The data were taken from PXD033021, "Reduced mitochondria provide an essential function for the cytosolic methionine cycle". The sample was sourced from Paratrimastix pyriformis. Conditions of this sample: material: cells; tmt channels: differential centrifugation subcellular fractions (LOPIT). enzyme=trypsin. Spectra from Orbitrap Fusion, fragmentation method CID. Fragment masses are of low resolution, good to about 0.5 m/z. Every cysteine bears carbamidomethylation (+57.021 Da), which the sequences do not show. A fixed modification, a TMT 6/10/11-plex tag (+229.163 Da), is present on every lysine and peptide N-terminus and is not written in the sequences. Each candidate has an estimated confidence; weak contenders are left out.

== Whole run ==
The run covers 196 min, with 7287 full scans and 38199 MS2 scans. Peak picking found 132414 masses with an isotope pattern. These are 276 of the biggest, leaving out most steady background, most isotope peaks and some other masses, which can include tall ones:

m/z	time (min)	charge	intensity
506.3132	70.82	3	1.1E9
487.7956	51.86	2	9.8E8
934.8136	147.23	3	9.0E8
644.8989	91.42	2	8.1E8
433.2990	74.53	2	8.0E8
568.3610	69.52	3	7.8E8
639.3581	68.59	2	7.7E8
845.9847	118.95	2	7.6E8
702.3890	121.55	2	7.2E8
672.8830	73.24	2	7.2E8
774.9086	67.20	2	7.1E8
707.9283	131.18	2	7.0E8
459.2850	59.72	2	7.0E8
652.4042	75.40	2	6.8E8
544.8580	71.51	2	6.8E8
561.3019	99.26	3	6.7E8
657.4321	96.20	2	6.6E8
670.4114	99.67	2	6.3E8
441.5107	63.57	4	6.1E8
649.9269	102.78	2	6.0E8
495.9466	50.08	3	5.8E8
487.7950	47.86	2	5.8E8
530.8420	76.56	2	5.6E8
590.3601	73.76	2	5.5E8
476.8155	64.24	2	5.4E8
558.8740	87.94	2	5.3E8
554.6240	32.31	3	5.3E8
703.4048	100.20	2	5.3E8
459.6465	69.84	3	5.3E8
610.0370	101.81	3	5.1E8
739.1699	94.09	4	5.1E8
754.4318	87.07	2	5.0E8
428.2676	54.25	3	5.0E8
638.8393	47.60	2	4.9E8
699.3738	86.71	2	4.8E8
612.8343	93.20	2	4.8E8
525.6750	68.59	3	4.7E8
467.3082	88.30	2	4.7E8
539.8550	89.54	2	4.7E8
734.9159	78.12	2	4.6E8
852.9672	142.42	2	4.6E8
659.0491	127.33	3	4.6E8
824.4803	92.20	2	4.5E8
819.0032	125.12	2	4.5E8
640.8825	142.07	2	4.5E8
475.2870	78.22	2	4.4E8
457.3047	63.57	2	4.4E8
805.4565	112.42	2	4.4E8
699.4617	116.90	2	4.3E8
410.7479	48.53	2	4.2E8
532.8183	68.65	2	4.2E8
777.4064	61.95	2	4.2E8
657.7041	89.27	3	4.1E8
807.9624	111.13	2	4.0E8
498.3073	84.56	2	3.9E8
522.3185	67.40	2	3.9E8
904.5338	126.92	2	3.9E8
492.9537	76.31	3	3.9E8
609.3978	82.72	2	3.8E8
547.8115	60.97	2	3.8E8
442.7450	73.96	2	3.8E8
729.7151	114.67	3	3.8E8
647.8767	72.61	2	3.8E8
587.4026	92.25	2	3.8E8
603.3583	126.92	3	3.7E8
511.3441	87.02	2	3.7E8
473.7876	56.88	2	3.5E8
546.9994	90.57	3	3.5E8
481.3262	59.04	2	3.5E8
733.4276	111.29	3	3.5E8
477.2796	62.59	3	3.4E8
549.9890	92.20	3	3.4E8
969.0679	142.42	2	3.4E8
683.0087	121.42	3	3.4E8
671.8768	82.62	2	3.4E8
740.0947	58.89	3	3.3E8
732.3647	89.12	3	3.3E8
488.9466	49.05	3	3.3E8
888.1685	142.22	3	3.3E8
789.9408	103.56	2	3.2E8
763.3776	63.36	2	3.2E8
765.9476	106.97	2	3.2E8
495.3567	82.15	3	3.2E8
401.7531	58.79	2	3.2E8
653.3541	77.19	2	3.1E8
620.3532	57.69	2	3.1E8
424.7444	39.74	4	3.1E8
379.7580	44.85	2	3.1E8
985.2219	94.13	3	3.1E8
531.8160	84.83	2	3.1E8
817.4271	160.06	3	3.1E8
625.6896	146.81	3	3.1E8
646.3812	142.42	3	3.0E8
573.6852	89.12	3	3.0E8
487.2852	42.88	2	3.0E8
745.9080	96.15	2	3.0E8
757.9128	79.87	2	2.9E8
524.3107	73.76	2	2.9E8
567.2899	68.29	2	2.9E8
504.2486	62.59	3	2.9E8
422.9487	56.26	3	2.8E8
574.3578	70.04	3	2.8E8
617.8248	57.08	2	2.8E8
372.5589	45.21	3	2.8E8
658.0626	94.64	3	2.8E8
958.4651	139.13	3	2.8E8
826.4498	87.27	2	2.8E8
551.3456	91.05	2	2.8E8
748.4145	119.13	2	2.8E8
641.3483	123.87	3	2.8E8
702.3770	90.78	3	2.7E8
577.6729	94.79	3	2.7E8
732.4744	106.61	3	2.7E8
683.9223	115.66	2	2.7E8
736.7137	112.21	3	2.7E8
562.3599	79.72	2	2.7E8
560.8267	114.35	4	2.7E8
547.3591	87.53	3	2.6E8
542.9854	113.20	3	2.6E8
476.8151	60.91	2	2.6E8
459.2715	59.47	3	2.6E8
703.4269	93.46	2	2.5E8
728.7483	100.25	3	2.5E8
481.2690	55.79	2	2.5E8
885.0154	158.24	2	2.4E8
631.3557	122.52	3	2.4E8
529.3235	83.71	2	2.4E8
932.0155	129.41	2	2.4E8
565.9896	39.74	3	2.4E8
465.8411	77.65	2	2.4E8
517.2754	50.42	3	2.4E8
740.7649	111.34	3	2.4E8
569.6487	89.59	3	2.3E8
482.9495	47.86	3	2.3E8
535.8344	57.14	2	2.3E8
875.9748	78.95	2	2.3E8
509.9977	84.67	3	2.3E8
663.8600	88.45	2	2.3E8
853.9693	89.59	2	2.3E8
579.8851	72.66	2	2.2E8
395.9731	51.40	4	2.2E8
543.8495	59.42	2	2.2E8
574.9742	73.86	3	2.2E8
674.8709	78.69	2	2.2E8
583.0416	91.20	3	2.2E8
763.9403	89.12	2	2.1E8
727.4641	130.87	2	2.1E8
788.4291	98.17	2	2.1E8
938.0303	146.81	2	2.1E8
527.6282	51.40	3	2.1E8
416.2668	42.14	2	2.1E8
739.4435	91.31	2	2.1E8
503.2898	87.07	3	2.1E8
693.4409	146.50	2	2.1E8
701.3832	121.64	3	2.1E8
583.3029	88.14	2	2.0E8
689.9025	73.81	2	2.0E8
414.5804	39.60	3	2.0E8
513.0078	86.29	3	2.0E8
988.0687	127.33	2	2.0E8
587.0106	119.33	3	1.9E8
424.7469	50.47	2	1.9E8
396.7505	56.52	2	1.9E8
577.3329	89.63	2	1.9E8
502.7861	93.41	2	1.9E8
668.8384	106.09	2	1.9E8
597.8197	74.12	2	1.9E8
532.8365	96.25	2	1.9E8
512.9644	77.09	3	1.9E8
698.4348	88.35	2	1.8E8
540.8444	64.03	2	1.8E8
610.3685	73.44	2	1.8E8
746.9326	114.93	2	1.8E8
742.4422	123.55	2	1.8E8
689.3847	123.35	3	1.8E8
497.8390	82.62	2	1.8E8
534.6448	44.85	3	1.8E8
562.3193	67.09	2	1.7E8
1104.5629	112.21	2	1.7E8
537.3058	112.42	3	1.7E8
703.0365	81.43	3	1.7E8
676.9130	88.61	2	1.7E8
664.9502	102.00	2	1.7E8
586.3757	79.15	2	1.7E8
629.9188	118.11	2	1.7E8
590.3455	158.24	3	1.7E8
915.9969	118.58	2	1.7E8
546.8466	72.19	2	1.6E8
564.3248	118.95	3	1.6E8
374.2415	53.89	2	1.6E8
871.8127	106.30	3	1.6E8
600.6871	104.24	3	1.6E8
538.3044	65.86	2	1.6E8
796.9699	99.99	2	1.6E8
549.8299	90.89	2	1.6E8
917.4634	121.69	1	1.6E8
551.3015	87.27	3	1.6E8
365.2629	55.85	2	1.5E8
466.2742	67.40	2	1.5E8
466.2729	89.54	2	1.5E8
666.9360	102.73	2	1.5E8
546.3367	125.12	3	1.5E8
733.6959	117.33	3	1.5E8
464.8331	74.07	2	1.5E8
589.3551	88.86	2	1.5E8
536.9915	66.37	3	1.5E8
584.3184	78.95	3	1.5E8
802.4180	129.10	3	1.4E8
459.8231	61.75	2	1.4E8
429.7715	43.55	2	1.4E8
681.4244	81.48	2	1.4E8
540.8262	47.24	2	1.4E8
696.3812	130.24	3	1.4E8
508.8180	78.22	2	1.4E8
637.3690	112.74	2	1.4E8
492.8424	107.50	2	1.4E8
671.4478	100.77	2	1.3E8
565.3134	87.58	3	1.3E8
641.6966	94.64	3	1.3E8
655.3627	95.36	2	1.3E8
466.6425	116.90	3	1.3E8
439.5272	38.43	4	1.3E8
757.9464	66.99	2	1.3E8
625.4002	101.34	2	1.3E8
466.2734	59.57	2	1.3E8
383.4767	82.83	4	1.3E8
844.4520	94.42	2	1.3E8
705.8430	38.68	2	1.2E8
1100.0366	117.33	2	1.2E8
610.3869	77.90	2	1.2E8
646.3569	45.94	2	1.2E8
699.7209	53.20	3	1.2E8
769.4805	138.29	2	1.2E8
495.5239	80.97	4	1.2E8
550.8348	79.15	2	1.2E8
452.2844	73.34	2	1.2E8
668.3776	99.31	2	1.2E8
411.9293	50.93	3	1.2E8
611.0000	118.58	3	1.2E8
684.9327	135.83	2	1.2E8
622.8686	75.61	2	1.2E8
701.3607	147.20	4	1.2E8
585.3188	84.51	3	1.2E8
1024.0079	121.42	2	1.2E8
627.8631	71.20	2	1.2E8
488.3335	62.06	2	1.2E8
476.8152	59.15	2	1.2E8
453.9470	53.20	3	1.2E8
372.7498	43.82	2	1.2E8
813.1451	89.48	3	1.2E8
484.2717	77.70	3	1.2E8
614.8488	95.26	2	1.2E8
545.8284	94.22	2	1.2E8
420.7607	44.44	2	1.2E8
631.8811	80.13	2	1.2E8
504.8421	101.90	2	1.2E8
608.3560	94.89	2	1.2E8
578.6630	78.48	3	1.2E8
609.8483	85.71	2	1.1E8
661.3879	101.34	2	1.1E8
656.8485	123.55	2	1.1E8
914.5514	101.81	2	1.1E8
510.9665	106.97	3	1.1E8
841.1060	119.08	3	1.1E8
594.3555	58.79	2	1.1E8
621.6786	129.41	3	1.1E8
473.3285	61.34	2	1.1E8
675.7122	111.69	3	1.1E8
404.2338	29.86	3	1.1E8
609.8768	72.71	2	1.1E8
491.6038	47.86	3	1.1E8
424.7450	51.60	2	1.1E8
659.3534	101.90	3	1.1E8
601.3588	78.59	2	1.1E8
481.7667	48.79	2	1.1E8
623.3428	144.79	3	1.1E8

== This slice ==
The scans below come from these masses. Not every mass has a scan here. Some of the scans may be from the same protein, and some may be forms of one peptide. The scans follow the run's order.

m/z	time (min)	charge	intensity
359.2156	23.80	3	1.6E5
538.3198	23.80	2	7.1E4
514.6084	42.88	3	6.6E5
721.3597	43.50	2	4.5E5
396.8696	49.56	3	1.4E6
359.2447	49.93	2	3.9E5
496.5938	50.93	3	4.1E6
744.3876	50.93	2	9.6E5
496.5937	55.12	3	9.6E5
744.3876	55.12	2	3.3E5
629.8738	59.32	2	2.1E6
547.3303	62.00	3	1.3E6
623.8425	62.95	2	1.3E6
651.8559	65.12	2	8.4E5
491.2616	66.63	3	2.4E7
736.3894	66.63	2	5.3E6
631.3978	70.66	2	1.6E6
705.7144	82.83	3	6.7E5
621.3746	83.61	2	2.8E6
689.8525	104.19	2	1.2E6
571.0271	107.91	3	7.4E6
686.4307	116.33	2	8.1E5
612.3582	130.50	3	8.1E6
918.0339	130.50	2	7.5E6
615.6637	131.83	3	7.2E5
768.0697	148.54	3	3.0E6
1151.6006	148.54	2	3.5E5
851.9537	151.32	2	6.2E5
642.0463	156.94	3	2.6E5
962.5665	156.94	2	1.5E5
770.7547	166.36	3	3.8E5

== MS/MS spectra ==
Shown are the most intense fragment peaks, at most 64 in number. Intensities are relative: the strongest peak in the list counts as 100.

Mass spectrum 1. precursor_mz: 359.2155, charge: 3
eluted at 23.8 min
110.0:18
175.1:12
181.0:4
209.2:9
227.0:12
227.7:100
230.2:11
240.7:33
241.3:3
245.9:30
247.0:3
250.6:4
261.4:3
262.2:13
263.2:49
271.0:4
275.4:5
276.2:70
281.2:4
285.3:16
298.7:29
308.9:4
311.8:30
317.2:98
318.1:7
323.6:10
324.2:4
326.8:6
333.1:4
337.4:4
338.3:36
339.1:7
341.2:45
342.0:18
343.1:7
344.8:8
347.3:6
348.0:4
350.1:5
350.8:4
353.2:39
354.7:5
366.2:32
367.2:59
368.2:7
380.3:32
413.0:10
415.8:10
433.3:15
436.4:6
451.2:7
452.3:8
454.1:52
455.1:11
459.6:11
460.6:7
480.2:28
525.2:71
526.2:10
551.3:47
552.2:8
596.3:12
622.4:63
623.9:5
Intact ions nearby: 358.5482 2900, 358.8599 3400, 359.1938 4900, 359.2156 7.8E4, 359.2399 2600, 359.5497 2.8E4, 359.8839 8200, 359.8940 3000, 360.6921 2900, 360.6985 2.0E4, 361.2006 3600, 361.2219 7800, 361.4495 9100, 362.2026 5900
Marked peaks: 175.1 -> y1 | 317.2 -> y3 | 454.1 -> y4 | 227.7 -> y4(2+) | 525.2 -> y5 | 263.2 -> y5(2+) | 596.3 -> y6 | 298.7 -> y6(2+) | 367.2 -> b1 | 480.2 -> b2 | 240.7 -> b2(2+) | 551.3 -> b3 | 276.2 -> b3(2+) | 622.4 -> b4 | 311.8 -> b4(2+) | 380.3 -> b5(2+) | 415.8 -> b6(2+) | 451.2 -> b7(2+) | 452.3 -> a2 | 353.2 -> parent-18(3+) | 110.0 -> Imm-H | 368.2 -> b1 M+1 | 455.1 -> y4 M+1 | 526.2 -> y5 M+1 | 552.2 -> b3 M+1
Best candidate: HLAAHAAR
Estimated probability: 99%
From: UBA domain-containing protein (PAPYR_2209, A0ABQ8USX9)

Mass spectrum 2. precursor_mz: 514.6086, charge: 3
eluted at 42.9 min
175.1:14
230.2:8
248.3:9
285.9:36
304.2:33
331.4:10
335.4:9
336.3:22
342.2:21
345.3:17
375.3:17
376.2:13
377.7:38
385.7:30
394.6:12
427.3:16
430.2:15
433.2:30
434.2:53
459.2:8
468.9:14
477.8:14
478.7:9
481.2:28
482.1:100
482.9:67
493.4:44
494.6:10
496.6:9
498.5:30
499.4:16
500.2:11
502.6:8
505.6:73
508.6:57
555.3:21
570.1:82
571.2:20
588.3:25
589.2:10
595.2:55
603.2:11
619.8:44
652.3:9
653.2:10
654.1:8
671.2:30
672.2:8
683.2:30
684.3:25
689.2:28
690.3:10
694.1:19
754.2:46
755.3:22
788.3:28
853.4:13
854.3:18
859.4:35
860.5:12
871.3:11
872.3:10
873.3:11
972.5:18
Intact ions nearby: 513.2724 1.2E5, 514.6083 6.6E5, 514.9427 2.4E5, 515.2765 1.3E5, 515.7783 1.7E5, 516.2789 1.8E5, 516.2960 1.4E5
Marked peaks: 175.1 -> y1 | 304.2 -> y2 | 433.2 -> y3 | 570.1 -> y4 | 683.2 -> y5 | 342.2 -> y5(2+) | 754.2 -> y6 | 377.7 -> y6(2+) | 853.4 -> y7 | 427.3 -> y7(2+) | 459.2 -> b2 | 230.2 -> b2(2+) | 588.3 -> b3 | 689.2 -> b4 | 788.3 -> b5 | 394.6 -> b5(2+) | 859.4 -> b6 | 430.2 -> b6(2+) | 972.5 -> b7 | 555.3 -> b8(2+) | 619.8 -> b9(2+) | 385.7 -> b5-18(2+) | 477.8 -> y8(2+) or b7-18(2+) | 508.6 -> parent-18(3+) | 571.2 -> y4 M+1 | 589.2 -> b3 M+1 | 690.3 -> b4 M+1 | 755.3 -> y6 M+1 | 860.5 -> b6 M+1
Best candidate: TQETVALHEER
Estimated probability: 99%
From: Uncharacterized protein (PAPYR_8600, A0ABQ8UAA4)

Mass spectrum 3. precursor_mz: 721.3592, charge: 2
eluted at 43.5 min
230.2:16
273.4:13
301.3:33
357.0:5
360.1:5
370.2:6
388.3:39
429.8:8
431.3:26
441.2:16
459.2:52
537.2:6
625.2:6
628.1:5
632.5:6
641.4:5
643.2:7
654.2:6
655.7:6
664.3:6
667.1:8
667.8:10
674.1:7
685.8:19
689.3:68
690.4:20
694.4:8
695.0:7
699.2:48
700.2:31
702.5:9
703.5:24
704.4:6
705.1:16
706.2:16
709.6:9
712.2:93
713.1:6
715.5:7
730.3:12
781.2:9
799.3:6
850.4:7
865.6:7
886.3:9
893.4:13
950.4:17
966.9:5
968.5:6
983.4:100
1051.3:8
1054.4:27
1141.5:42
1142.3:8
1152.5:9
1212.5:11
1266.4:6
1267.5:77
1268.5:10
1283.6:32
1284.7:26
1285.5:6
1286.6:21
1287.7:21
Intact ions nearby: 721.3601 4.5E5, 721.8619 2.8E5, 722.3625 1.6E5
Marked peaks: 712.2 -> y6 | 799.3 -> y7 | 886.3 -> y8 | 983.4 -> y9 | 1054.4 -> y10 | 1141.5 -> y11 | 301.3 -> b1 | 388.3 -> b2 | 459.2 -> b3 | 643.2 -> b5 | 730.3 -> b6 | 893.4 -> b7 | 950.4 -> b8 | 1051.3 -> b9 | 1152.5 -> b10 | 1267.5 -> b11 | 781.2 -> y7-18 | 370.2 -> b2-18 | 441.2 -> b3-18 | 625.2 -> b5-18 | 360.1 -> a2 | 431.3 -> a3 | 713.1 -> y6 M+1 | 1268.5 -> b11 M+1
Best candidate: ASAPSSYGTTDR
Estimated probability: 99%
From: Divalent Anion:Na+ Symporter (PAPYR_5273, A0ABQ8UK20)

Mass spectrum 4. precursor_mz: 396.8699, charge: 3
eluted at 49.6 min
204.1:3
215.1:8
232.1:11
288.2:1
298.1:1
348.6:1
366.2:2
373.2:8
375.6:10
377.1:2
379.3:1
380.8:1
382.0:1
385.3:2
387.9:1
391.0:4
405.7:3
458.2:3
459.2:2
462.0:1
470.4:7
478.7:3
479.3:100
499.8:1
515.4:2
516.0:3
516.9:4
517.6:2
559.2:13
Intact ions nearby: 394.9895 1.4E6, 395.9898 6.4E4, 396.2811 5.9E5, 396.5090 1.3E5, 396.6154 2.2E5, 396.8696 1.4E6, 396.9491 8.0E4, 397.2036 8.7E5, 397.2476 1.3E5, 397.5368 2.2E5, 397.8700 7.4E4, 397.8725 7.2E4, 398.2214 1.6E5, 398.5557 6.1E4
Marked peaks: none
Best candidate: no confident match

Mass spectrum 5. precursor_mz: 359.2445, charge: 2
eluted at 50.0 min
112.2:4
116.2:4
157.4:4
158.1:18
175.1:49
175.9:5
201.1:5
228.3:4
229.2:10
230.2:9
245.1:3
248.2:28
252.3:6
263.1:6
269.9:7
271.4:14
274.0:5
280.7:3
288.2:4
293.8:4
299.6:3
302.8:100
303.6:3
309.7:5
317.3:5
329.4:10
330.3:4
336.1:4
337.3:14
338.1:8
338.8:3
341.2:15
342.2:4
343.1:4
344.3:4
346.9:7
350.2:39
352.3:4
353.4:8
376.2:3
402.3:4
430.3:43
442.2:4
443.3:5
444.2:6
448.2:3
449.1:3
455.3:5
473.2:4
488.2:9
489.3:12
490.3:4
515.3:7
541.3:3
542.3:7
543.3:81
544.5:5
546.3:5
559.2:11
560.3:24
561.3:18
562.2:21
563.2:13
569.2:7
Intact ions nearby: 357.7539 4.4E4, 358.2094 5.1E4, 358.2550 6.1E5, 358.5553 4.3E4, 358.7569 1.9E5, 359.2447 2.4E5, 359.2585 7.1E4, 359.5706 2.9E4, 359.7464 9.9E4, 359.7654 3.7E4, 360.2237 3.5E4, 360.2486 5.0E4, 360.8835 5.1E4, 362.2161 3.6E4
Marked peaks: none
Best candidate: no peptide assigned

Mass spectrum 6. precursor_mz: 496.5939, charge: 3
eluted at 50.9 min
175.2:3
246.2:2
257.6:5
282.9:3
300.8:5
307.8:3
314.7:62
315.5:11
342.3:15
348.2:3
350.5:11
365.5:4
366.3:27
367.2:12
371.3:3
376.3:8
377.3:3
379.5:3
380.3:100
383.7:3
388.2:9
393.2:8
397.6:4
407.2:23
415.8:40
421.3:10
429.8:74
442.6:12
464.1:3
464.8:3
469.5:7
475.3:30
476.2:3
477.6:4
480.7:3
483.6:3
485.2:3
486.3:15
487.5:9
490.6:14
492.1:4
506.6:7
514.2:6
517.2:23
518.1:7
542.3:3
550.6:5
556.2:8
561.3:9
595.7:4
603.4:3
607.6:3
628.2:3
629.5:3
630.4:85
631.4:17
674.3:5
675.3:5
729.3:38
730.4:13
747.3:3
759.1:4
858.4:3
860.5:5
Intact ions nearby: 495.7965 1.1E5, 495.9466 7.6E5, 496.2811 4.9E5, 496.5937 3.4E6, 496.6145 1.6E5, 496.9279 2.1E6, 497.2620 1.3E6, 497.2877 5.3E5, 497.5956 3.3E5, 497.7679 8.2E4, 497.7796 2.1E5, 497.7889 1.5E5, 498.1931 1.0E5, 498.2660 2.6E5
Marked peaks: 175.2 -> y1 | 388.2 -> y3 | 517.2 -> y4 | 630.4 -> y5 | 729.3 -> y6 | 860.5 -> y7 | 561.3 -> y9(2+) | 514.2 -> b2 | 628.2 -> b3 | 314.7 -> b3(2+) | 380.3 -> b4(2+) | 858.4 -> b5 | 429.8 -> b5(2+) | 486.3 -> b6(2+) or a2 | 490.6 -> parent-18(3+) | 518.1 -> y4 M+1 | 631.4 -> y5 M+1 | 730.4 -> y6 M+1
Best candidate: HM[Oxidation]NMVLENVR
Estimated probability: 99%
From: Small nuclear ribonucleoprotein Sm D2 (PAPYR_5668, A0ABQ8UGW1)

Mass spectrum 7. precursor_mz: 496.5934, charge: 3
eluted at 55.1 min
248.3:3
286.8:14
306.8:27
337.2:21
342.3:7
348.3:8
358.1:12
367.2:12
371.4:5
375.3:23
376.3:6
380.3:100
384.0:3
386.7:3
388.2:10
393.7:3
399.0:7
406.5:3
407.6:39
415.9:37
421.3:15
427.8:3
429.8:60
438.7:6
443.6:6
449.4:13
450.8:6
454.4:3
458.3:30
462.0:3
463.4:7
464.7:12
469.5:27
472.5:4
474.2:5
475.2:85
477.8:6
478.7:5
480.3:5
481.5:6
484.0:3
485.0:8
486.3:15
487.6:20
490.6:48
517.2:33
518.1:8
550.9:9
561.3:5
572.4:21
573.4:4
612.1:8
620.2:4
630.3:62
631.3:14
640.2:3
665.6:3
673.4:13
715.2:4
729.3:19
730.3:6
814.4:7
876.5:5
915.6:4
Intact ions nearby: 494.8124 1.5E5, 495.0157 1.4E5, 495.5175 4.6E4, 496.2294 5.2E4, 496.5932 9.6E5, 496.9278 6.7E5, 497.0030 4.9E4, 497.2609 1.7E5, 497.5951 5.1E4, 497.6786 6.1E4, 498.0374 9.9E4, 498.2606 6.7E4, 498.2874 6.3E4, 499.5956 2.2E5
Same precursor as scan 6, but 4 min later. A modification may sit on another residue here, which would move the fragments between the two sites. Shared peaks include that scan's b4(2+), b5(2+), y3, y4, y5, y6 and y9(2+).
Marked peaks: 388.2 -> y3 | 517.2 -> y4 | 630.3 -> y5 | 729.3 -> y6 | 876.5 -> y7 | 438.7 -> y7(2+) | 561.3 -> y9(2+) | 367.2 -> b1 | 612.1 -> b3 | 380.3 -> b4(2+) | 429.8 -> b5(2+) | 486.3 -> b6(2+) | 550.9 -> b7(2+) | 480.3 -> b2-18 | 306.8 -> b3(2+) or y5-18(2+) | 490.6 -> parent-18(3+) | 518.1 -> y4 M+1 | 631.3 -> y5 M+1 | 730.3 -> y6 M+1
Best candidate: HMNM[Oxidation]VLENVR
Estimated probability: 99%
From: Small nuclear ribonucleoprotein Sm D2 (PAPYR_5668, A0ABQ8UGW1)

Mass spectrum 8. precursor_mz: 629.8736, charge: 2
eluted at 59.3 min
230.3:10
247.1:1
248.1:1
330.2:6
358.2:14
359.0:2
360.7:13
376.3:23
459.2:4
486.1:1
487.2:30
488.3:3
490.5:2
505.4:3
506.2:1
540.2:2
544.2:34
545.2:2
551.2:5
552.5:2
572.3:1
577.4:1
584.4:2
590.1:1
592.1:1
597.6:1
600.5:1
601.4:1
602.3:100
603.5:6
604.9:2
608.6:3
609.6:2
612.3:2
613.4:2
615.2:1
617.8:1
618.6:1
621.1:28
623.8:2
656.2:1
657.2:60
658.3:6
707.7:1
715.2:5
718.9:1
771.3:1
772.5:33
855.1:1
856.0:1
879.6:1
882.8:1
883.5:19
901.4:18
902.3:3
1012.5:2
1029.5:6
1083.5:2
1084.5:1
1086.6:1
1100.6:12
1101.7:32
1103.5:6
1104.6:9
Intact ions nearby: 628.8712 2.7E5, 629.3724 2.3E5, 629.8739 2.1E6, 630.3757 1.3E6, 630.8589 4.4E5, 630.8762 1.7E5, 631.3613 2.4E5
Marked peaks: 376.3 -> y1 | 505.4 -> y2 | 602.3 -> y3 | 772.5 -> y5 | 901.4 -> y6 | 358.2 -> b1 | 487.2 -> b2 | 544.2 -> b3 | 657.2 -> b4 | 883.5 -> b6 | 330.2 -> a1 | 459.2 -> a2 | 621.1 -> parent-18(2+) | 359.0 -> b1 M+1 | 506.2 -> y2 M+1 | 545.2 -> b3 M+1 | 603.5 -> y3 M+1 | 658.3 -> b4 M+1 | 902.3 -> y6 M+1
Best candidate: QEGIPEK
Estimated probability: 99%
From: Cilia- and flagella-associated protein 45 (PAPYR_4908, A0ABQ8UL05)

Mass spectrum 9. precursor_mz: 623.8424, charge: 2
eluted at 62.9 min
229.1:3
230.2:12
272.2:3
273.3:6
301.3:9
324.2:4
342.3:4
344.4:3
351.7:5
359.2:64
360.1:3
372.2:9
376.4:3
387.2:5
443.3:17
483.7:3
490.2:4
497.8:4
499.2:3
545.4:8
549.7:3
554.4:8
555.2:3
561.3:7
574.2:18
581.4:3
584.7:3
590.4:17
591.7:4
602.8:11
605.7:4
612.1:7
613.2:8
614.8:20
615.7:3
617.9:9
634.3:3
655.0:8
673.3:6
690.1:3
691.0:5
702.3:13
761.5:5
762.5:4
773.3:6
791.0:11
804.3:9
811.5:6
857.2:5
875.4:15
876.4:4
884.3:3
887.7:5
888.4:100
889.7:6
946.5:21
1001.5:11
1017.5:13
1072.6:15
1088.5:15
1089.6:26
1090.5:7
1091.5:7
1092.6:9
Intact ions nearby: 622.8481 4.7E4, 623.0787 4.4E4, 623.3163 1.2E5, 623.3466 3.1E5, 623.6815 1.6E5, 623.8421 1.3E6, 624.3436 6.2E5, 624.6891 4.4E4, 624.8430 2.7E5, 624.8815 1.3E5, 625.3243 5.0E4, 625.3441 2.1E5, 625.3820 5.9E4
Marked peaks: 359.2 -> y3 | 545.4 -> y5 | 673.3 -> y6 | 804.3 -> y7 | 875.4 -> y8 | 946.5 -> y9 | 301.3 -> b1 | 372.2 -> b2 | 443.3 -> b3 | 574.2 -> b4 | 702.3 -> b5 | 773.3 -> b6 | 888.4 -> b7 | 1001.5 -> b8 | 1072.6 -> b9 | 229.1 -> y2-17 | 342.3 -> y3-17 | 344.4 -> a2 | 614.8 -> parent-18(2+) | 360.1 -> y3 M+1 | 876.4 -> y8 M+1
Best candidate: AAAMQADLAR
Estimated probability: 99%
From: Cilia- and flagella-associated protein 45 (PAPYR_4908, A0ABQ8UL05)

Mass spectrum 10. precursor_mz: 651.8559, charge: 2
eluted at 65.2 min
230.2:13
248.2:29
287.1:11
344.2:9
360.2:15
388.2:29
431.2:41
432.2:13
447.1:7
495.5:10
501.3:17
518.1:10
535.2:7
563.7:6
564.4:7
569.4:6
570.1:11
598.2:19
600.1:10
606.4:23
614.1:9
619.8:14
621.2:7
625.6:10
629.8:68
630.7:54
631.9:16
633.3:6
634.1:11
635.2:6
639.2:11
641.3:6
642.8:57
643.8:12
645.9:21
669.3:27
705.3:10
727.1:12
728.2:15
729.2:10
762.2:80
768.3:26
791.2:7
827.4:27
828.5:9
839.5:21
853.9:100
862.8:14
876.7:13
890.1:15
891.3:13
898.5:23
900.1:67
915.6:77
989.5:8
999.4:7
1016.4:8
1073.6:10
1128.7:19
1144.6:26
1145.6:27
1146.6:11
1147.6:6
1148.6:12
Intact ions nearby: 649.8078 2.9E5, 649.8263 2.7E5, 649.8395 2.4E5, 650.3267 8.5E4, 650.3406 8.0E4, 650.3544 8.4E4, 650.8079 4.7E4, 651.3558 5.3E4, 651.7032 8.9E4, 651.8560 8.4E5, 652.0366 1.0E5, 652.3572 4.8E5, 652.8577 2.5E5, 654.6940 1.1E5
Marked peaks: 535.2 -> y4 | 634.1 -> y5 | 705.3 -> y6 | 915.6 -> y8 | 1016.4 -> y9 | 287.1 -> b1 | 388.2 -> b2 | 598.2 -> b4 | 669.3 -> b5 | 768.3 -> b6 | 839.5 -> b7 | 1128.7 -> b9 | 447.1 -> y3-17 | 518.1 -> y4-17 | 898.5 -> y8-17 | 360.2 -> a2 | 641.3 -> a5 | 642.8 -> parent-18(2+)
Best candidate: GTPLAVACER
Estimated probability: 99%
From: UBA domain-containing protein (PAPYR_2209, A0ABQ8USX9)

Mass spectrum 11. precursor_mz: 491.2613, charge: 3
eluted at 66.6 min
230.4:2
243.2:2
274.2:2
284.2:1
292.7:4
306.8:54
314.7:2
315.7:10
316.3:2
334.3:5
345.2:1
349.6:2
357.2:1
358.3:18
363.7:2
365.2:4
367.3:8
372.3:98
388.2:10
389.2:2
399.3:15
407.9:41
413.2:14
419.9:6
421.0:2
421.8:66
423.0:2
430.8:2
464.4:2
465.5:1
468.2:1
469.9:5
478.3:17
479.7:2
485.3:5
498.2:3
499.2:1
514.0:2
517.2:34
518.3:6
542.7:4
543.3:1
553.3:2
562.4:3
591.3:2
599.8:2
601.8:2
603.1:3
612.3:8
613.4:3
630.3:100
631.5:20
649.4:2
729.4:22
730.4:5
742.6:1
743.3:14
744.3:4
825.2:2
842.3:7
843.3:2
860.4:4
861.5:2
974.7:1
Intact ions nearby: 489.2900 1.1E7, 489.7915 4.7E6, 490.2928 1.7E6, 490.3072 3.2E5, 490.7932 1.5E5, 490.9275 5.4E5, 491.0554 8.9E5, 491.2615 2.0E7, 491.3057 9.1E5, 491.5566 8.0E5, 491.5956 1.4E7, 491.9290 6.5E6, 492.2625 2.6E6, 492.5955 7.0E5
Compared with scan 7, this peptide measures about 16.00 Da lighter. The peaks in common include that scan's b1, b3, y3, y4, y5 and y6. Moved by the same mass, divided by the ion's charge: that scan's b4(2+) to 372.3, b5(2+) to 421.8, b6(2+) to 478.3, b7(2+) to 542.7, y7 to 860.4.
Marked peaks: 388.2 -> y3 | 517.2 -> y4 | 630.3 -> y5 | 315.7 -> y5(2+) | 729.4 -> y6 | 365.2 -> y6(2+) | 860.4 -> y7 | 553.3 -> y9(2+) | 367.3 -> b1 | 498.2 -> b2 | 612.3 -> b3 | 306.8 -> b3(2+) | 743.3 -> b4 | 372.3 -> b4(2+) | 421.8 -> b5(2+) | 478.3 -> b6(2+) | 542.7 -> b7(2+) | 413.2 -> b5-17(2+) or b5-18(2+) | 389.2 -> y3 M+1 | 499.2 -> b2 M+1 | 518.3 -> y4 M+1 | 613.4 -> b3 M+1 | 631.5 -> y5 M+1 | 730.4 -> y6 M+1 | 744.3 -> b4 M+1 | 861.5 -> y7 M+1
Best candidate: HMNMVLENVR
Estimated probability: 99%
From: Small nuclear ribonucleoprotein Sm D2 (PAPYR_5668, A0ABQ8UGW1)

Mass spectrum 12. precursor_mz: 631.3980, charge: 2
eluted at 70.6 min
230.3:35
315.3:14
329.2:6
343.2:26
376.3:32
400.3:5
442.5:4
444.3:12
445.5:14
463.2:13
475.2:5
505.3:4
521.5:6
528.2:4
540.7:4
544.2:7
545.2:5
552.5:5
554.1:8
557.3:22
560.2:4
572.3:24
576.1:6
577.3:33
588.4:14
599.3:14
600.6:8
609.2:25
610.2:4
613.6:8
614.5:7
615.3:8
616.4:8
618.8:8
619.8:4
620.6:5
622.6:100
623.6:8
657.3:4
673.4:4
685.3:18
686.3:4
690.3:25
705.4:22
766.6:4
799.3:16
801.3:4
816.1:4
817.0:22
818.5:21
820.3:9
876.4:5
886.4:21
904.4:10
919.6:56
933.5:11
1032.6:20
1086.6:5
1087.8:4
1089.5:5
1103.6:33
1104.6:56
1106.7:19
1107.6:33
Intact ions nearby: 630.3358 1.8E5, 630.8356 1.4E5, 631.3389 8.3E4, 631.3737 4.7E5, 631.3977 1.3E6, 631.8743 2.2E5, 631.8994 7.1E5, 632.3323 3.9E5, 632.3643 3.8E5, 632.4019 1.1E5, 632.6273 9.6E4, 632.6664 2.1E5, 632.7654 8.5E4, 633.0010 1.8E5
Marked peaks: 376.3 -> y1 | 463.2 -> y2 | 577.3 -> y3 | 690.3 -> y4 | 818.5 -> y5 | 919.6 -> y6 | 343.2 -> b1 | 444.3 -> b2 | 572.3 -> b3 | 685.3 -> b4 | 799.3 -> b5 | 886.4 -> b6 | 560.2 -> y3-17 | 673.4 -> y4-17 | 315.3 -> a1 | 544.2 -> a3 | 622.6 -> parent-18(2+) | 686.3 -> b4 M+1
Best candidate: LTQLNSK
Estimated probability: 95%
From: UV-damage endonuclease (PAPYR_2137, A0ABQ8UQX1)

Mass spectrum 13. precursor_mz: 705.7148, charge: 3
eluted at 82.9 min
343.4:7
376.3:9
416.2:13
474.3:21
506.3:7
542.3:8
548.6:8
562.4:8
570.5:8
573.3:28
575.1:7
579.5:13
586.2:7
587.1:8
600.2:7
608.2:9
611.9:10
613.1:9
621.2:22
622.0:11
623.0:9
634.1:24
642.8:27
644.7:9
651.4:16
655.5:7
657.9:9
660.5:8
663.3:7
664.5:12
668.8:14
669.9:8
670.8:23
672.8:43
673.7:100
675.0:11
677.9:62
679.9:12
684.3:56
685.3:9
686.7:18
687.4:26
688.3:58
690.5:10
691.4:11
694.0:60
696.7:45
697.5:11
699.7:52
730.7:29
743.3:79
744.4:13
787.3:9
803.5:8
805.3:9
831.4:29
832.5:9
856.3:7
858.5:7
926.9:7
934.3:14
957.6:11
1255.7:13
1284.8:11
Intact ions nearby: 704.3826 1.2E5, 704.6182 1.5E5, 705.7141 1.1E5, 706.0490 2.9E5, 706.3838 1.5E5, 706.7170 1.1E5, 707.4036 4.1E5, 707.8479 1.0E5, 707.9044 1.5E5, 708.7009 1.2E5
Marked peaks: 743.3 -> y6 | 957.6 -> y8 | 1284.8 -> y11 | 642.8 -> y11(2+) | 805.3 -> y14(2+) | 506.3 -> b2 | 831.4 -> b5 | 416.2 -> b5(2+) | 686.7 -> b10(2+) | 684.3 -> y12-18(2+) | 621.2 -> b9-18(2+) | 677.9 -> b10-18(2+) | 803.5 -> a5 | 699.7 -> parent-18(3+) | 744.4 -> y6 M+1 | 832.5 -> b5 M+1
Best candidate: YLSHTPTETIPLETQR
Estimated probability: 55%
From: 26S proteasome non-ATPase regulatory subunit 13 A (PAPYR_327, A0ABQ8UW10), if the peptide is right

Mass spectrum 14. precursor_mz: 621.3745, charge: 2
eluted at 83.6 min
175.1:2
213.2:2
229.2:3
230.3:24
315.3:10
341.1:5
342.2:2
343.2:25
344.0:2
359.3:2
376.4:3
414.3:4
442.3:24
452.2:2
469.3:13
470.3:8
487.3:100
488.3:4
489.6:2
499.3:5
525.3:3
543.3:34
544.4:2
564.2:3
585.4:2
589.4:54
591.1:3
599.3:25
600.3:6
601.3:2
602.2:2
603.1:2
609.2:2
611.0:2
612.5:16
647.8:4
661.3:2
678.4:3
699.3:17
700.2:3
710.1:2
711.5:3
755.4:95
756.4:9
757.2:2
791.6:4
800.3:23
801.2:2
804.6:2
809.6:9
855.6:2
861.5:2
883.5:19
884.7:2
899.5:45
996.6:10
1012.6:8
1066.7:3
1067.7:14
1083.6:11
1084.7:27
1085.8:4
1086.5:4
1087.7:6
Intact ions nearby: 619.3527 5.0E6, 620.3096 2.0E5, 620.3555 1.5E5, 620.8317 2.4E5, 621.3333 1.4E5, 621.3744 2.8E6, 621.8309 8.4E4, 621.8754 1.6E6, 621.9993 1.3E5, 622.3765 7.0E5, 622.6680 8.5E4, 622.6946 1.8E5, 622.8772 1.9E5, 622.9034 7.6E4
Marked peaks: 175.1 -> y1 | 487.3 -> y4 | 602.2 -> y5 | 699.3 -> y6 | 800.3 -> y7 | 899.5 -> y8 | 343.2 -> b1 | 442.3 -> b2 | 543.3 -> b3 | 755.4 -> b5 | 883.5 -> b6 | 996.6 -> b7 | 1067.7 -> b8 | 229.2 -> y2-17 | 469.3 -> y4-18 | 525.3 -> b3-18 | 315.3 -> a1 | 414.3 -> a2 | 855.6 -> a6 | 612.5 -> parent-18(2+) | 488.3 -> y4 M+1 | 544.4 -> b3 M+1 | 700.2 -> y6 M+1 | 756.4 -> b5 M+1 | 801.2 -> y7 M+1
Best candidate: LVTPDQIAR
Estimated probability: 99%
From: Cilia- and flagella-associated protein 45 (PAPYR_4908, A0ABQ8UL05)

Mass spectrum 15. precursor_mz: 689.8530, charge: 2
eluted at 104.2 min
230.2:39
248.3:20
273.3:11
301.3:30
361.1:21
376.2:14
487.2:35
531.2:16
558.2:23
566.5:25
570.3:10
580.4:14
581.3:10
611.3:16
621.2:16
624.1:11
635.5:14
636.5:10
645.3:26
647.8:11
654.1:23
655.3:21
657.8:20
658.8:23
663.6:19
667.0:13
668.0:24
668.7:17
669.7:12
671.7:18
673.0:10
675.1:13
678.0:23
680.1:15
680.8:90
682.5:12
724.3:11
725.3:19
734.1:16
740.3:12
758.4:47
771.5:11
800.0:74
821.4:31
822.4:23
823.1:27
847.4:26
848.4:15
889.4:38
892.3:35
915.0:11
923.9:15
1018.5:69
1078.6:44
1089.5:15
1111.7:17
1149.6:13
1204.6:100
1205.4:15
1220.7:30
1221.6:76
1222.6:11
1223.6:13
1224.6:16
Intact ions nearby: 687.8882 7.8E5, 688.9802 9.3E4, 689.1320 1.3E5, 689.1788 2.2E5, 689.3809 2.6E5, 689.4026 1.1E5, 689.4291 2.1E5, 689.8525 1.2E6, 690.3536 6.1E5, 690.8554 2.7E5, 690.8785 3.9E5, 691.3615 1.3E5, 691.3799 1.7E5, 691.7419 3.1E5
Marked peaks: 361.1 -> y3 | 621.2 -> y5 | 734.1 -> y6 | 821.4 -> y7 | 892.3 -> y8 | 1078.6 -> y9 | 301.3 -> b1 | 487.2 -> b2 | 558.2 -> b3 | 645.3 -> b4 | 758.4 -> b5 | 889.4 -> b6 | 1018.5 -> b7 | 1089.5 -> b8 | 1204.6 -> b9 | 740.3 -> b5-18 | 273.3 -> a1 | 680.8 -> parent-18(2+)
Best candidate: AWASLMEADR
Estimated probability: 99%
From: Cilia- and flagella-associated protein 45 (PAPYR_4908, A0ABQ8UL05)

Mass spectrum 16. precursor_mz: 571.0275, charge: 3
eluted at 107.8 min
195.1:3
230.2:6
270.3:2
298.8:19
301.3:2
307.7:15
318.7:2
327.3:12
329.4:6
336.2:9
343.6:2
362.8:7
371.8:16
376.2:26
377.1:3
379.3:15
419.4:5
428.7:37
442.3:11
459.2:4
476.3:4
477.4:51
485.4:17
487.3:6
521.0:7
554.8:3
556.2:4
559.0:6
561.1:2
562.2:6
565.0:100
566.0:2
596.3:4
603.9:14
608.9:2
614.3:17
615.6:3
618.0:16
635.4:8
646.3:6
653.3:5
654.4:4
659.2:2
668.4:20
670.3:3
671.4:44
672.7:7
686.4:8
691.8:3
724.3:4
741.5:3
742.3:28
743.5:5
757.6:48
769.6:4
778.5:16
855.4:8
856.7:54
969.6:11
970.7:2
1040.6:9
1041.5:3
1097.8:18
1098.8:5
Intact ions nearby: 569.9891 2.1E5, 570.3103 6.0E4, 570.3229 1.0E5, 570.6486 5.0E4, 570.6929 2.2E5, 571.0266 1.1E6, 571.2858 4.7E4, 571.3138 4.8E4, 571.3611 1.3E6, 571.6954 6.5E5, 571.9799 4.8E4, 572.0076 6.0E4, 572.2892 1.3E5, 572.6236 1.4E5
Marked peaks: 376.2 -> y1 | 477.4 -> y2 | 614.3 -> y3 | 307.7 -> y3(2+) | 671.4 -> y4 | 336.2 -> y4(2+) | 742.3 -> y5 | 371.8 -> y5(2+) | 855.4 -> y6 | 635.4 -> y10(2+) | 691.8 -> y11(2+) | 442.3 -> b2 | 686.4 -> b4 | 757.6 -> b5 | 379.3 -> b5(2+) | 969.6 -> b7 | 485.4 -> b7(2+) | 1040.6 -> b8 | 1097.8 -> b9 | 618.0 -> b10(2+) | 459.2 -> y2-18 | 596.3 -> y3-18 | 653.3 -> y4-18 | 724.3 -> y5-18 | 476.3 -> b7-18(2+) | 428.7 -> b6(2+) or y6(2+) | 668.4 -> b11(2+) or b4-18 | 565.0 -> parent-18(3+) | 377.1 -> y1 M+1 | 743.5 -> y5 M+1 | 970.7 -> b7 M+1 | 1041.5 -> b8 M+1 | 1098.8 -> b9 M+1
Best candidate: VIPFAVIAGHTK
Estimated probability: 99%
From: 26S proteasome non-ATPase regulatory subunit 13 A (PAPYR_327, A0ABQ8UW10)

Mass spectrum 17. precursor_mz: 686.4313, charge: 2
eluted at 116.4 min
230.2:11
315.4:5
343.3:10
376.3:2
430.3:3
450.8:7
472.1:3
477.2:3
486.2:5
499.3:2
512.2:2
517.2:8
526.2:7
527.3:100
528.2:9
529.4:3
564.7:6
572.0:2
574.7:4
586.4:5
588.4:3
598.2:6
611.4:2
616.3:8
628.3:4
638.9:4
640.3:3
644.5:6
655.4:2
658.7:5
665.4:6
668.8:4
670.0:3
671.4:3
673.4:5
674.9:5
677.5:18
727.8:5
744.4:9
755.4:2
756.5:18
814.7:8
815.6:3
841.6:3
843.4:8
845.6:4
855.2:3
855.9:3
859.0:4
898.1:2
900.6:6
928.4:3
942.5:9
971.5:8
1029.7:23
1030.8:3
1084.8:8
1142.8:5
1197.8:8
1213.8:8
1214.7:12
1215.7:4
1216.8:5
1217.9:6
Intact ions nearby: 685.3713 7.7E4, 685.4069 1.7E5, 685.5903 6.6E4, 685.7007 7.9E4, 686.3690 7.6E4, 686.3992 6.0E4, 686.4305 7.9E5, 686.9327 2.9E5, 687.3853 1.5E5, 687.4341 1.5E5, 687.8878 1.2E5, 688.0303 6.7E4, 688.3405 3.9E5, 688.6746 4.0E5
Marked peaks: 628.3 -> y6 | 756.5 -> y8 | 942.5 -> y10 | 1029.7 -> y11 | 343.3 -> b1 | 430.3 -> b2 | 517.2 -> b3 | 616.3 -> b4 | 673.4 -> b5 | 744.4 -> b6 | 843.4 -> b7 | 900.6 -> b8 | 971.5 -> b9 | 1084.8 -> b10 | 1197.8 -> b11 | 512.2 -> y5-17 | 611.4 -> y6-17 | 499.3 -> b3-18 | 655.4 -> b5-18 | 588.4 -> a4 | 677.5 -> parent-18(2+) | 1030.8 -> y11 M+1
Best candidate: LSSVGAVGALLR
Estimated probability: 99%
From: Uncharacterized protein (PAPYR_8600, A0ABQ8UAA4)

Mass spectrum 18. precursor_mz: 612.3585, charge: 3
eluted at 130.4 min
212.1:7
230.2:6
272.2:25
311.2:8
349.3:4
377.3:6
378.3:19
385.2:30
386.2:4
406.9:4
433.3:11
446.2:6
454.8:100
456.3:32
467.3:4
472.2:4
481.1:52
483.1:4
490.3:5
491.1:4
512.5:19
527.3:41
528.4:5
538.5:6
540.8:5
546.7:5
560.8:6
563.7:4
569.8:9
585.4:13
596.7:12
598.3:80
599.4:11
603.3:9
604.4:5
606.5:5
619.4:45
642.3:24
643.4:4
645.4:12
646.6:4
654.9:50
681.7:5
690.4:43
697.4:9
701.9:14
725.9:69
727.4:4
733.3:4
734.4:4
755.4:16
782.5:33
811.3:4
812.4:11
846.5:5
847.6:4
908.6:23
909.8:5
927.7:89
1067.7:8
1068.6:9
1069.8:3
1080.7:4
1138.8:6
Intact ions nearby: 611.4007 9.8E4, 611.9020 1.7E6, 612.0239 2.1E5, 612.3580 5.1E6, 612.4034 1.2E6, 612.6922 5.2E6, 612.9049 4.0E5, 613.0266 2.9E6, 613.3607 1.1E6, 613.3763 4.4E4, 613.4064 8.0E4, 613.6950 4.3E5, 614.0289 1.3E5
Marked peaks: 272.2 -> y2 | 385.2 -> y3 | 456.3 -> y4 | 527.3 -> y5 | 598.3 -> y6 | 697.4 -> y7 | 349.3 -> y7(2+) | 811.3 -> y8 | 908.6 -> y9 | 454.8 -> y9(2+) | 512.5 -> y10(2+) | 1080.7 -> y11 | 540.8 -> y11(2+) | 472.2 -> b2 | 585.4 -> b3 | 642.3 -> b4 | 755.4 -> b5 | 378.3 -> b5(2+) | 812.4 -> b6 | 927.7 -> b7 | 1138.8 -> b9 | 569.8 -> b9(2+) | 619.4 -> b10(2+) | 654.9 -> b11(2+) | 690.4 -> b12(2+) | 725.9 -> b13(2+) | 782.5 -> b14(2+) | 560.8 -> b9-18(2+) | 606.5 -> parent-18(3+) | 386.2 -> y3 M+1 | 528.4 -> y5 M+1 | 599.4 -> y6 M+1 | 643.4 -> b4 M+1
Best candidate: ELLGLGDPNVAAALPR
Estimated probability: 99%
From: 26S proteasome non-ATPase regulatory subunit 13 A (PAPYR_327, A0ABQ8UW10)

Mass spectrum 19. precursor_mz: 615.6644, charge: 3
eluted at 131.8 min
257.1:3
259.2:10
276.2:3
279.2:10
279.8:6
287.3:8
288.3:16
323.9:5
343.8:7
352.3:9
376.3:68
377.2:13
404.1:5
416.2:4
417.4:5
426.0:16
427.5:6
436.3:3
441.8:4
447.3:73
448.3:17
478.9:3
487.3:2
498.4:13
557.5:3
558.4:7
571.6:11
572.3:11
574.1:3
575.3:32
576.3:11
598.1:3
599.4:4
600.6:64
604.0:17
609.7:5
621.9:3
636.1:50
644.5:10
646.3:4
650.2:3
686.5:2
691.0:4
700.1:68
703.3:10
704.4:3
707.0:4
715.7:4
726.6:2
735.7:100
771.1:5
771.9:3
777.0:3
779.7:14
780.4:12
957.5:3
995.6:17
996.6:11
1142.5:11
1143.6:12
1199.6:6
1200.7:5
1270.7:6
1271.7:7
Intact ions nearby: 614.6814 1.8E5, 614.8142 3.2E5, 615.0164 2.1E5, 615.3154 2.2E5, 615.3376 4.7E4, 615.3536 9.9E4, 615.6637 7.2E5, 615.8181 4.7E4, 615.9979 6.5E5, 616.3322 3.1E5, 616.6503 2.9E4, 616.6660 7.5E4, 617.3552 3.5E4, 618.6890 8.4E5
Marked peaks: 575.3 -> y5 | 288.3 -> y5(2+) | 703.3 -> y6 | 352.3 -> y6(2+) | 1142.5 -> b7 | 572.3 -> b7(2+) | 1270.7 -> b8 | 636.1 -> b8(2+) | 700.1 -> b9(2+) | 995.6 -> b6-18 | 498.4 -> b6-18(2+) | 576.3 -> y5 M+1 | 704.4 -> y6 M+1 | 996.6 -> b6-18 M+1 | 1271.7 -> b8 M+1
Best candidate: ETQRLREQEAAER
Estimated probability: 55%
From: Cilia- and flagella-associated protein 45 (PAPYR_4908, A0ABQ8UL05), if the peptide is right

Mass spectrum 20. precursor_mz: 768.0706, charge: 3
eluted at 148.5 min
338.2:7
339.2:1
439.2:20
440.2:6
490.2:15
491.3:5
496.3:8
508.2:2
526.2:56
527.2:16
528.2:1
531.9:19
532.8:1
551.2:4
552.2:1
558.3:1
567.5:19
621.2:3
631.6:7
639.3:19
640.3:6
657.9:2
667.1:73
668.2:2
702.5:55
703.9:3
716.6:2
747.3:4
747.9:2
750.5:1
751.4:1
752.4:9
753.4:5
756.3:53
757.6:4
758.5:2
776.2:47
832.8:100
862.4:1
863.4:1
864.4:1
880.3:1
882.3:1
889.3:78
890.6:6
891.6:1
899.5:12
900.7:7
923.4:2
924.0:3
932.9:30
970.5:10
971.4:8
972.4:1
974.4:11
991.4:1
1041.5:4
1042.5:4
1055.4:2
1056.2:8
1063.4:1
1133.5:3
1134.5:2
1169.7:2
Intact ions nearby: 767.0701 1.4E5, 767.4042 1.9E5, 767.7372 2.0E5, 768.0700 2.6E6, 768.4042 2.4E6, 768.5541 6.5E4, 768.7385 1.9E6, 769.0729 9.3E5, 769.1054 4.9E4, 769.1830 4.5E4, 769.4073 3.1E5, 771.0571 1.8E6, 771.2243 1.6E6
Marked peaks: 338.2 -> y2 | 439.2 -> y3 | 526.2 -> y4 | 639.3 -> y5 | 752.4 -> y6 | 899.5 -> y7 | 970.5 -> y8 | 1041.5 -> y9 | 1169.7 -> y10 | 551.2 -> b3 | 747.3 -> b5 | 496.3 -> b7(2+) | 531.9 -> b8(2+) | 1133.5 -> b9 | 567.5 -> b9(2+) | 667.1 -> b11(2+) | 702.5 -> b12(2+) | 776.2 -> b13(2+) | 832.8 -> b14(2+) | 889.3 -> b15(2+) | 932.9 -> b16(2+) | 508.2 -> y4-18 | 440.2 -> y3 M+1 | 527.2 -> y4 M+1 | 552.2 -> b3 M+1 | 640.3 -> y5 M+1 | 753.4 -> y6 M+1 | 971.4 -> y8 M+1 | 1134.5 -> b9 M+1
Best candidate: SYAPVDEAAQAAFLLSTYR
Estimated probability: 99%
From: Vacuolar membrane protease (PAPYR_10129, A0ABQ8U994)

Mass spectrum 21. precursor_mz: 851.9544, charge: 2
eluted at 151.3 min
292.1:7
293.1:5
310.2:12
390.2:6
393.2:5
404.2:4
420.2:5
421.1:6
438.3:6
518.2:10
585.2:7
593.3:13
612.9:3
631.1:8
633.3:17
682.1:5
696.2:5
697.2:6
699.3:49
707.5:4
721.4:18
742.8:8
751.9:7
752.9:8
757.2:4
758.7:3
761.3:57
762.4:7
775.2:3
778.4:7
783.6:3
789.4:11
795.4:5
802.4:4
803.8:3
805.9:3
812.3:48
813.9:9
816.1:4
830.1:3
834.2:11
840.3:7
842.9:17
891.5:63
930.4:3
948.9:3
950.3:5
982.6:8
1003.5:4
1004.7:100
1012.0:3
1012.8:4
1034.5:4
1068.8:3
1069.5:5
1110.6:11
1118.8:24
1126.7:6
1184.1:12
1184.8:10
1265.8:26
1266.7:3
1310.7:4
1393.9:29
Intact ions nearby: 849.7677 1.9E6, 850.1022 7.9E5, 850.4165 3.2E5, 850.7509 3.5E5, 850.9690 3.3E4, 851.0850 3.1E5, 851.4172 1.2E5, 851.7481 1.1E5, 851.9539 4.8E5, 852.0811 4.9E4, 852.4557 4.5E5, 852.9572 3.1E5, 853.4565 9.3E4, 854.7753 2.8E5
Marked peaks: none
Best candidate: not identified

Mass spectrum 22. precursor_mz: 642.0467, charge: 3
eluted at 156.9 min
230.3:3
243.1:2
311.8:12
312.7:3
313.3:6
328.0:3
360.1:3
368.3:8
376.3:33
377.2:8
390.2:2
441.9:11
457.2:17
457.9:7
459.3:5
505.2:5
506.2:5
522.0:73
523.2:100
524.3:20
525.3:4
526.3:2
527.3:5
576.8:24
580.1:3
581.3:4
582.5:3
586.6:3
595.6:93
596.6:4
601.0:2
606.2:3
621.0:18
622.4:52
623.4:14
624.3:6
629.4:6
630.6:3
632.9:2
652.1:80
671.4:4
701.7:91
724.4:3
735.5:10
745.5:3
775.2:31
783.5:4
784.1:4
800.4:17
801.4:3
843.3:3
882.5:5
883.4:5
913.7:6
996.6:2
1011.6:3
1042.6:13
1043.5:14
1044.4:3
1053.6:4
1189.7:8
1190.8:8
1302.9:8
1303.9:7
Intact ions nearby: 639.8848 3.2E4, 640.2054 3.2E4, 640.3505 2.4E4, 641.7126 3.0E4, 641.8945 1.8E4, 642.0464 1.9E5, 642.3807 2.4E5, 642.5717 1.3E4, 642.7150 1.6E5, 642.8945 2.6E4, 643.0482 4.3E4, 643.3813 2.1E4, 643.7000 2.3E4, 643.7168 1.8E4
Marked peaks: 376.3 -> y1 | 523.2 -> y2 | 622.4 -> y3 | 311.8 -> y3(2+) | 735.5 -> y4 | 368.3 -> y4(2+) | 882.5 -> y5 | 441.9 -> y5(2+) | 1011.6 -> y6 | 671.4 -> b4 | 800.4 -> b5 | 913.7 -> b6 | 457.2 -> b6(2+) | 1042.6 -> b7 | 522.0 -> b7(2+) | 1189.7 -> b8 | 595.6 -> b8(2+) | 1302.9 -> b9 | 652.1 -> b9(2+) | 701.7 -> b10(2+) | 775.2 -> b11(2+) | 783.5 -> b5-17 | 377.2 -> y1 M+1 | 524.3 -> y2 M+1 | 623.4 -> y3 M+1 | 801.4 -> b5 M+1 | 1303.9 -> b9 M+1
Best candidate: LSLQEIEFLVM[Oxidation]K
Estimated probability: 99%
From: 26S proteasome non-ATPase regulatory subunit 13 A (PAPYR_327, A0ABQ8UW10)

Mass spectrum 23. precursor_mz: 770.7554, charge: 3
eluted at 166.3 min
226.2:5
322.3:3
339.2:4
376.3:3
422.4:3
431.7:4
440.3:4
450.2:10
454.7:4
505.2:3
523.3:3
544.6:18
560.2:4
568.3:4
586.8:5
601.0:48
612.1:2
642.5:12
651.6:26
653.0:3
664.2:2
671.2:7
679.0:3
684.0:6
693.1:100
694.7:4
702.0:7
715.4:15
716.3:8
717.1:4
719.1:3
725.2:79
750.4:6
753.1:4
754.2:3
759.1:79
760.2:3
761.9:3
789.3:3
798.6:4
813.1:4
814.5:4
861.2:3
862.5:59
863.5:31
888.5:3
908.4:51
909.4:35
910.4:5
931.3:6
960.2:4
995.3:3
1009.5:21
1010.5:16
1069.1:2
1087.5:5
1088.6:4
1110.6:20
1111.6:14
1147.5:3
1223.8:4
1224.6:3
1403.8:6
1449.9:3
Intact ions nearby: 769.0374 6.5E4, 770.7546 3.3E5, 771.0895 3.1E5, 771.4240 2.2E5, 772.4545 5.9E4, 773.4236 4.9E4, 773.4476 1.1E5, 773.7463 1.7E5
Marked peaks: 322.3 -> y2 | 450.2 -> y4 | 664.2 -> y6 | 908.4 -> y8 | 454.7 -> y8(2+) | 1009.5 -> y9 | 505.2 -> y9(2+) | 1110.6 -> y10 | 725.2 -> y13(2+) | 568.3 -> b4 | 715.4 -> b5 | 862.5 -> b6 | 1087.5 -> b8 | 544.6 -> b8(2+) | 601.0 -> b9(2+) | 651.6 -> b10(2+) | 702.0 -> b11(2+) | 750.4 -> b12(2+) | 642.5 -> b10-18(2+) | 693.1 -> b11-18(2+) | 716.3 -> b5 M+1 | 863.5 -> b6 M+1 | 909.4 -> y8 M+1 | 1010.5 -> y9 M+1 | 1088.6 -> b8 M+1 | 1111.6 -> y10 M+1
Best candidate: AAPVFFPQITTPFDVGAFR
Estimated probability: 99%
From: MBL fold metallo-hydrolase (PAPYR_1878, A0ABQ8URJ2)

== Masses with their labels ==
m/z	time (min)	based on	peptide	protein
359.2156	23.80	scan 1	HLAAHAAR	UBA domain-containing protein (A0ABQ8USX9)
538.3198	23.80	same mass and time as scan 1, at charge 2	HLAAHAAR	UBA domain-containing protein (A0ABQ8USX9)
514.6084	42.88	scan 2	TQETVALHEER	Uncharacterized protein (A0ABQ8UAA4)
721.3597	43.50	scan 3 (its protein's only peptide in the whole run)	ASAPSSYGTTDR	Divalent Anion:Na+ Symporter (A0ABQ8UK20) (rests on one peptide)
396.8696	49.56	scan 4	unknown	-
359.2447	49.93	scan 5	unknown	-
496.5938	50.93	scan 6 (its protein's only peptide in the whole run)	HM[Oxidation]NMVLENVR	Small nuclear ribonucleoprotein Sm D2 (A0ABQ8UGW1) (rests on one peptide)
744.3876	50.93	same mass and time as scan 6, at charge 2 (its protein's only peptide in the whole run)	HM[Oxidation]NMVLENVR	Small nuclear ribonucleoprotein Sm D2 (A0ABQ8UGW1) (rests on one peptide)
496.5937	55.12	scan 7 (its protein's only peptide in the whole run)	HMNM[Oxidation]VLENVR	Small nuclear ribonucleoprotein Sm D2 (A0ABQ8UGW1) (rests on one peptide)
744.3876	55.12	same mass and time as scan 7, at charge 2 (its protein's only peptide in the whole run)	HMNM[Oxidation]VLENVR	Small nuclear ribonucleoprotein Sm D2 (A0ABQ8UGW1) (rests on one peptide)
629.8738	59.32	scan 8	QEGIPEK	Cilia- and flagella-associated protein 45 (A0ABQ8UL05)
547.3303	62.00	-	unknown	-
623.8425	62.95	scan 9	AAAMQADLAR	Cilia- and flagella-associated protein 45 (A0ABQ8UL05)
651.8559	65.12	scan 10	GTPLAVACER	UBA domain-containing protein (A0ABQ8USX9)
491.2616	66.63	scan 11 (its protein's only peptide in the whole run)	HMNMVLENVR	Small nuclear ribonucleoprotein Sm D2 (A0ABQ8UGW1) (rests on one peptide)
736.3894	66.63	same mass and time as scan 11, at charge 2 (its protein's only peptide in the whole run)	HMNMVLENVR	Small nuclear ribonucleoprotein Sm D2 (A0ABQ8UGW1) (rests on one peptide)
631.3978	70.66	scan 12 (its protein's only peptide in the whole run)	LTQLNSK	UV-damage endonuclease (A0ABQ8UQX1) (rests on one peptide)
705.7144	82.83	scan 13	YLSHTPTETIPLETQR (uncertain)	26S proteasome non-ATPase regulatory subunit 13 A (A0ABQ8UW10), if the peptide is right
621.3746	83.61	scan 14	LVTPDQIAR	Cilia- and flagella-associated protein 45 (A0ABQ8UL05)
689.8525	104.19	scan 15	AWASLMEADR	Cilia- and flagella-associated protein 45 (A0ABQ8UL05)
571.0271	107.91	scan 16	VIPFAVIAGHTK	26S proteasome non-ATPase regulatory subunit 13 A (A0ABQ8UW10)
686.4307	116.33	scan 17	LSSVGAVGALLR	Uncharacterized protein (A0ABQ8UAA4)
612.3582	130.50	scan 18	ELLGLGDPNVAAALPR	26S proteasome non-ATPase regulatory subunit 13 A (A0ABQ8UW10)
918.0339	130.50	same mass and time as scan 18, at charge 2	ELLGLGDPNVAAALPR	26S proteasome non-ATPase regulatory subunit 13 A (A0ABQ8UW10)
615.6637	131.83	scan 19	ETQRLREQEAAER (uncertain)	Cilia- and flagella-associated protein 45 (A0ABQ8UL05), if the peptide is right
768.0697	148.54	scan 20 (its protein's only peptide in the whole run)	SYAPVDEAAQAAFLLSTYR	Vacuolar membrane protease (A0ABQ8U994) (rests on one peptide)
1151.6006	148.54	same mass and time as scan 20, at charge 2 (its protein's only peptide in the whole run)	SYAPVDEAAQAAFLLSTYR	Vacuolar membrane protease (A0ABQ8U994) (rests on one peptide)
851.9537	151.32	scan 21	unknown	-
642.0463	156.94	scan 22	LSLQEIEFLVM[Oxidation]K	26S proteasome non-ATPase regulatory subunit 13 A (A0ABQ8UW10)
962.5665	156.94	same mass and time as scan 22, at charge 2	LSLQEIEFLVM[Oxidation]K	26S proteasome non-ATPase regulatory subunit 13 A (A0ABQ8UW10)
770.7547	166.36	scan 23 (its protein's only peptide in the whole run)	AAPVFFPQITTPFDVGAFR	MBL fold metallo-hydrolase (A0ABQ8URJ2) (rests on one peptide)

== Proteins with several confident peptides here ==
- Scans 1 and 10: 2 peptides of UBA domain-containing protein (PAPYR_2209, A0ABQ8USX9). These scans cover residues 332-339 and 829-838 of its 1362 residues.
- Scans 2 and 17: 2 peptides of Uncharacterized protein (PAPYR_8600, A0ABQ8UAA4). These scans cover residues 146-156 and 755-766 of its 1777 residues.
- Scans 8, 9, 14 and 15: 4 peptides of Cilia- and flagella-associated protein 45 (PAPYR_4908, A0ABQ8UL05). These scans cover residues 43-51, 152-161, 338-347 and 452-458 of its 468 residues. Scan 19 may belong here too.
- Scans 16, 18 and 22: 3 peptides of 26S proteasome non-ATPase regulatory subunit 13 A (PAPYR_327, A0ABQ8UW10). These scans cover residues 121-136 and 288-311 of its 835 residues. Scan 13 may belong here too.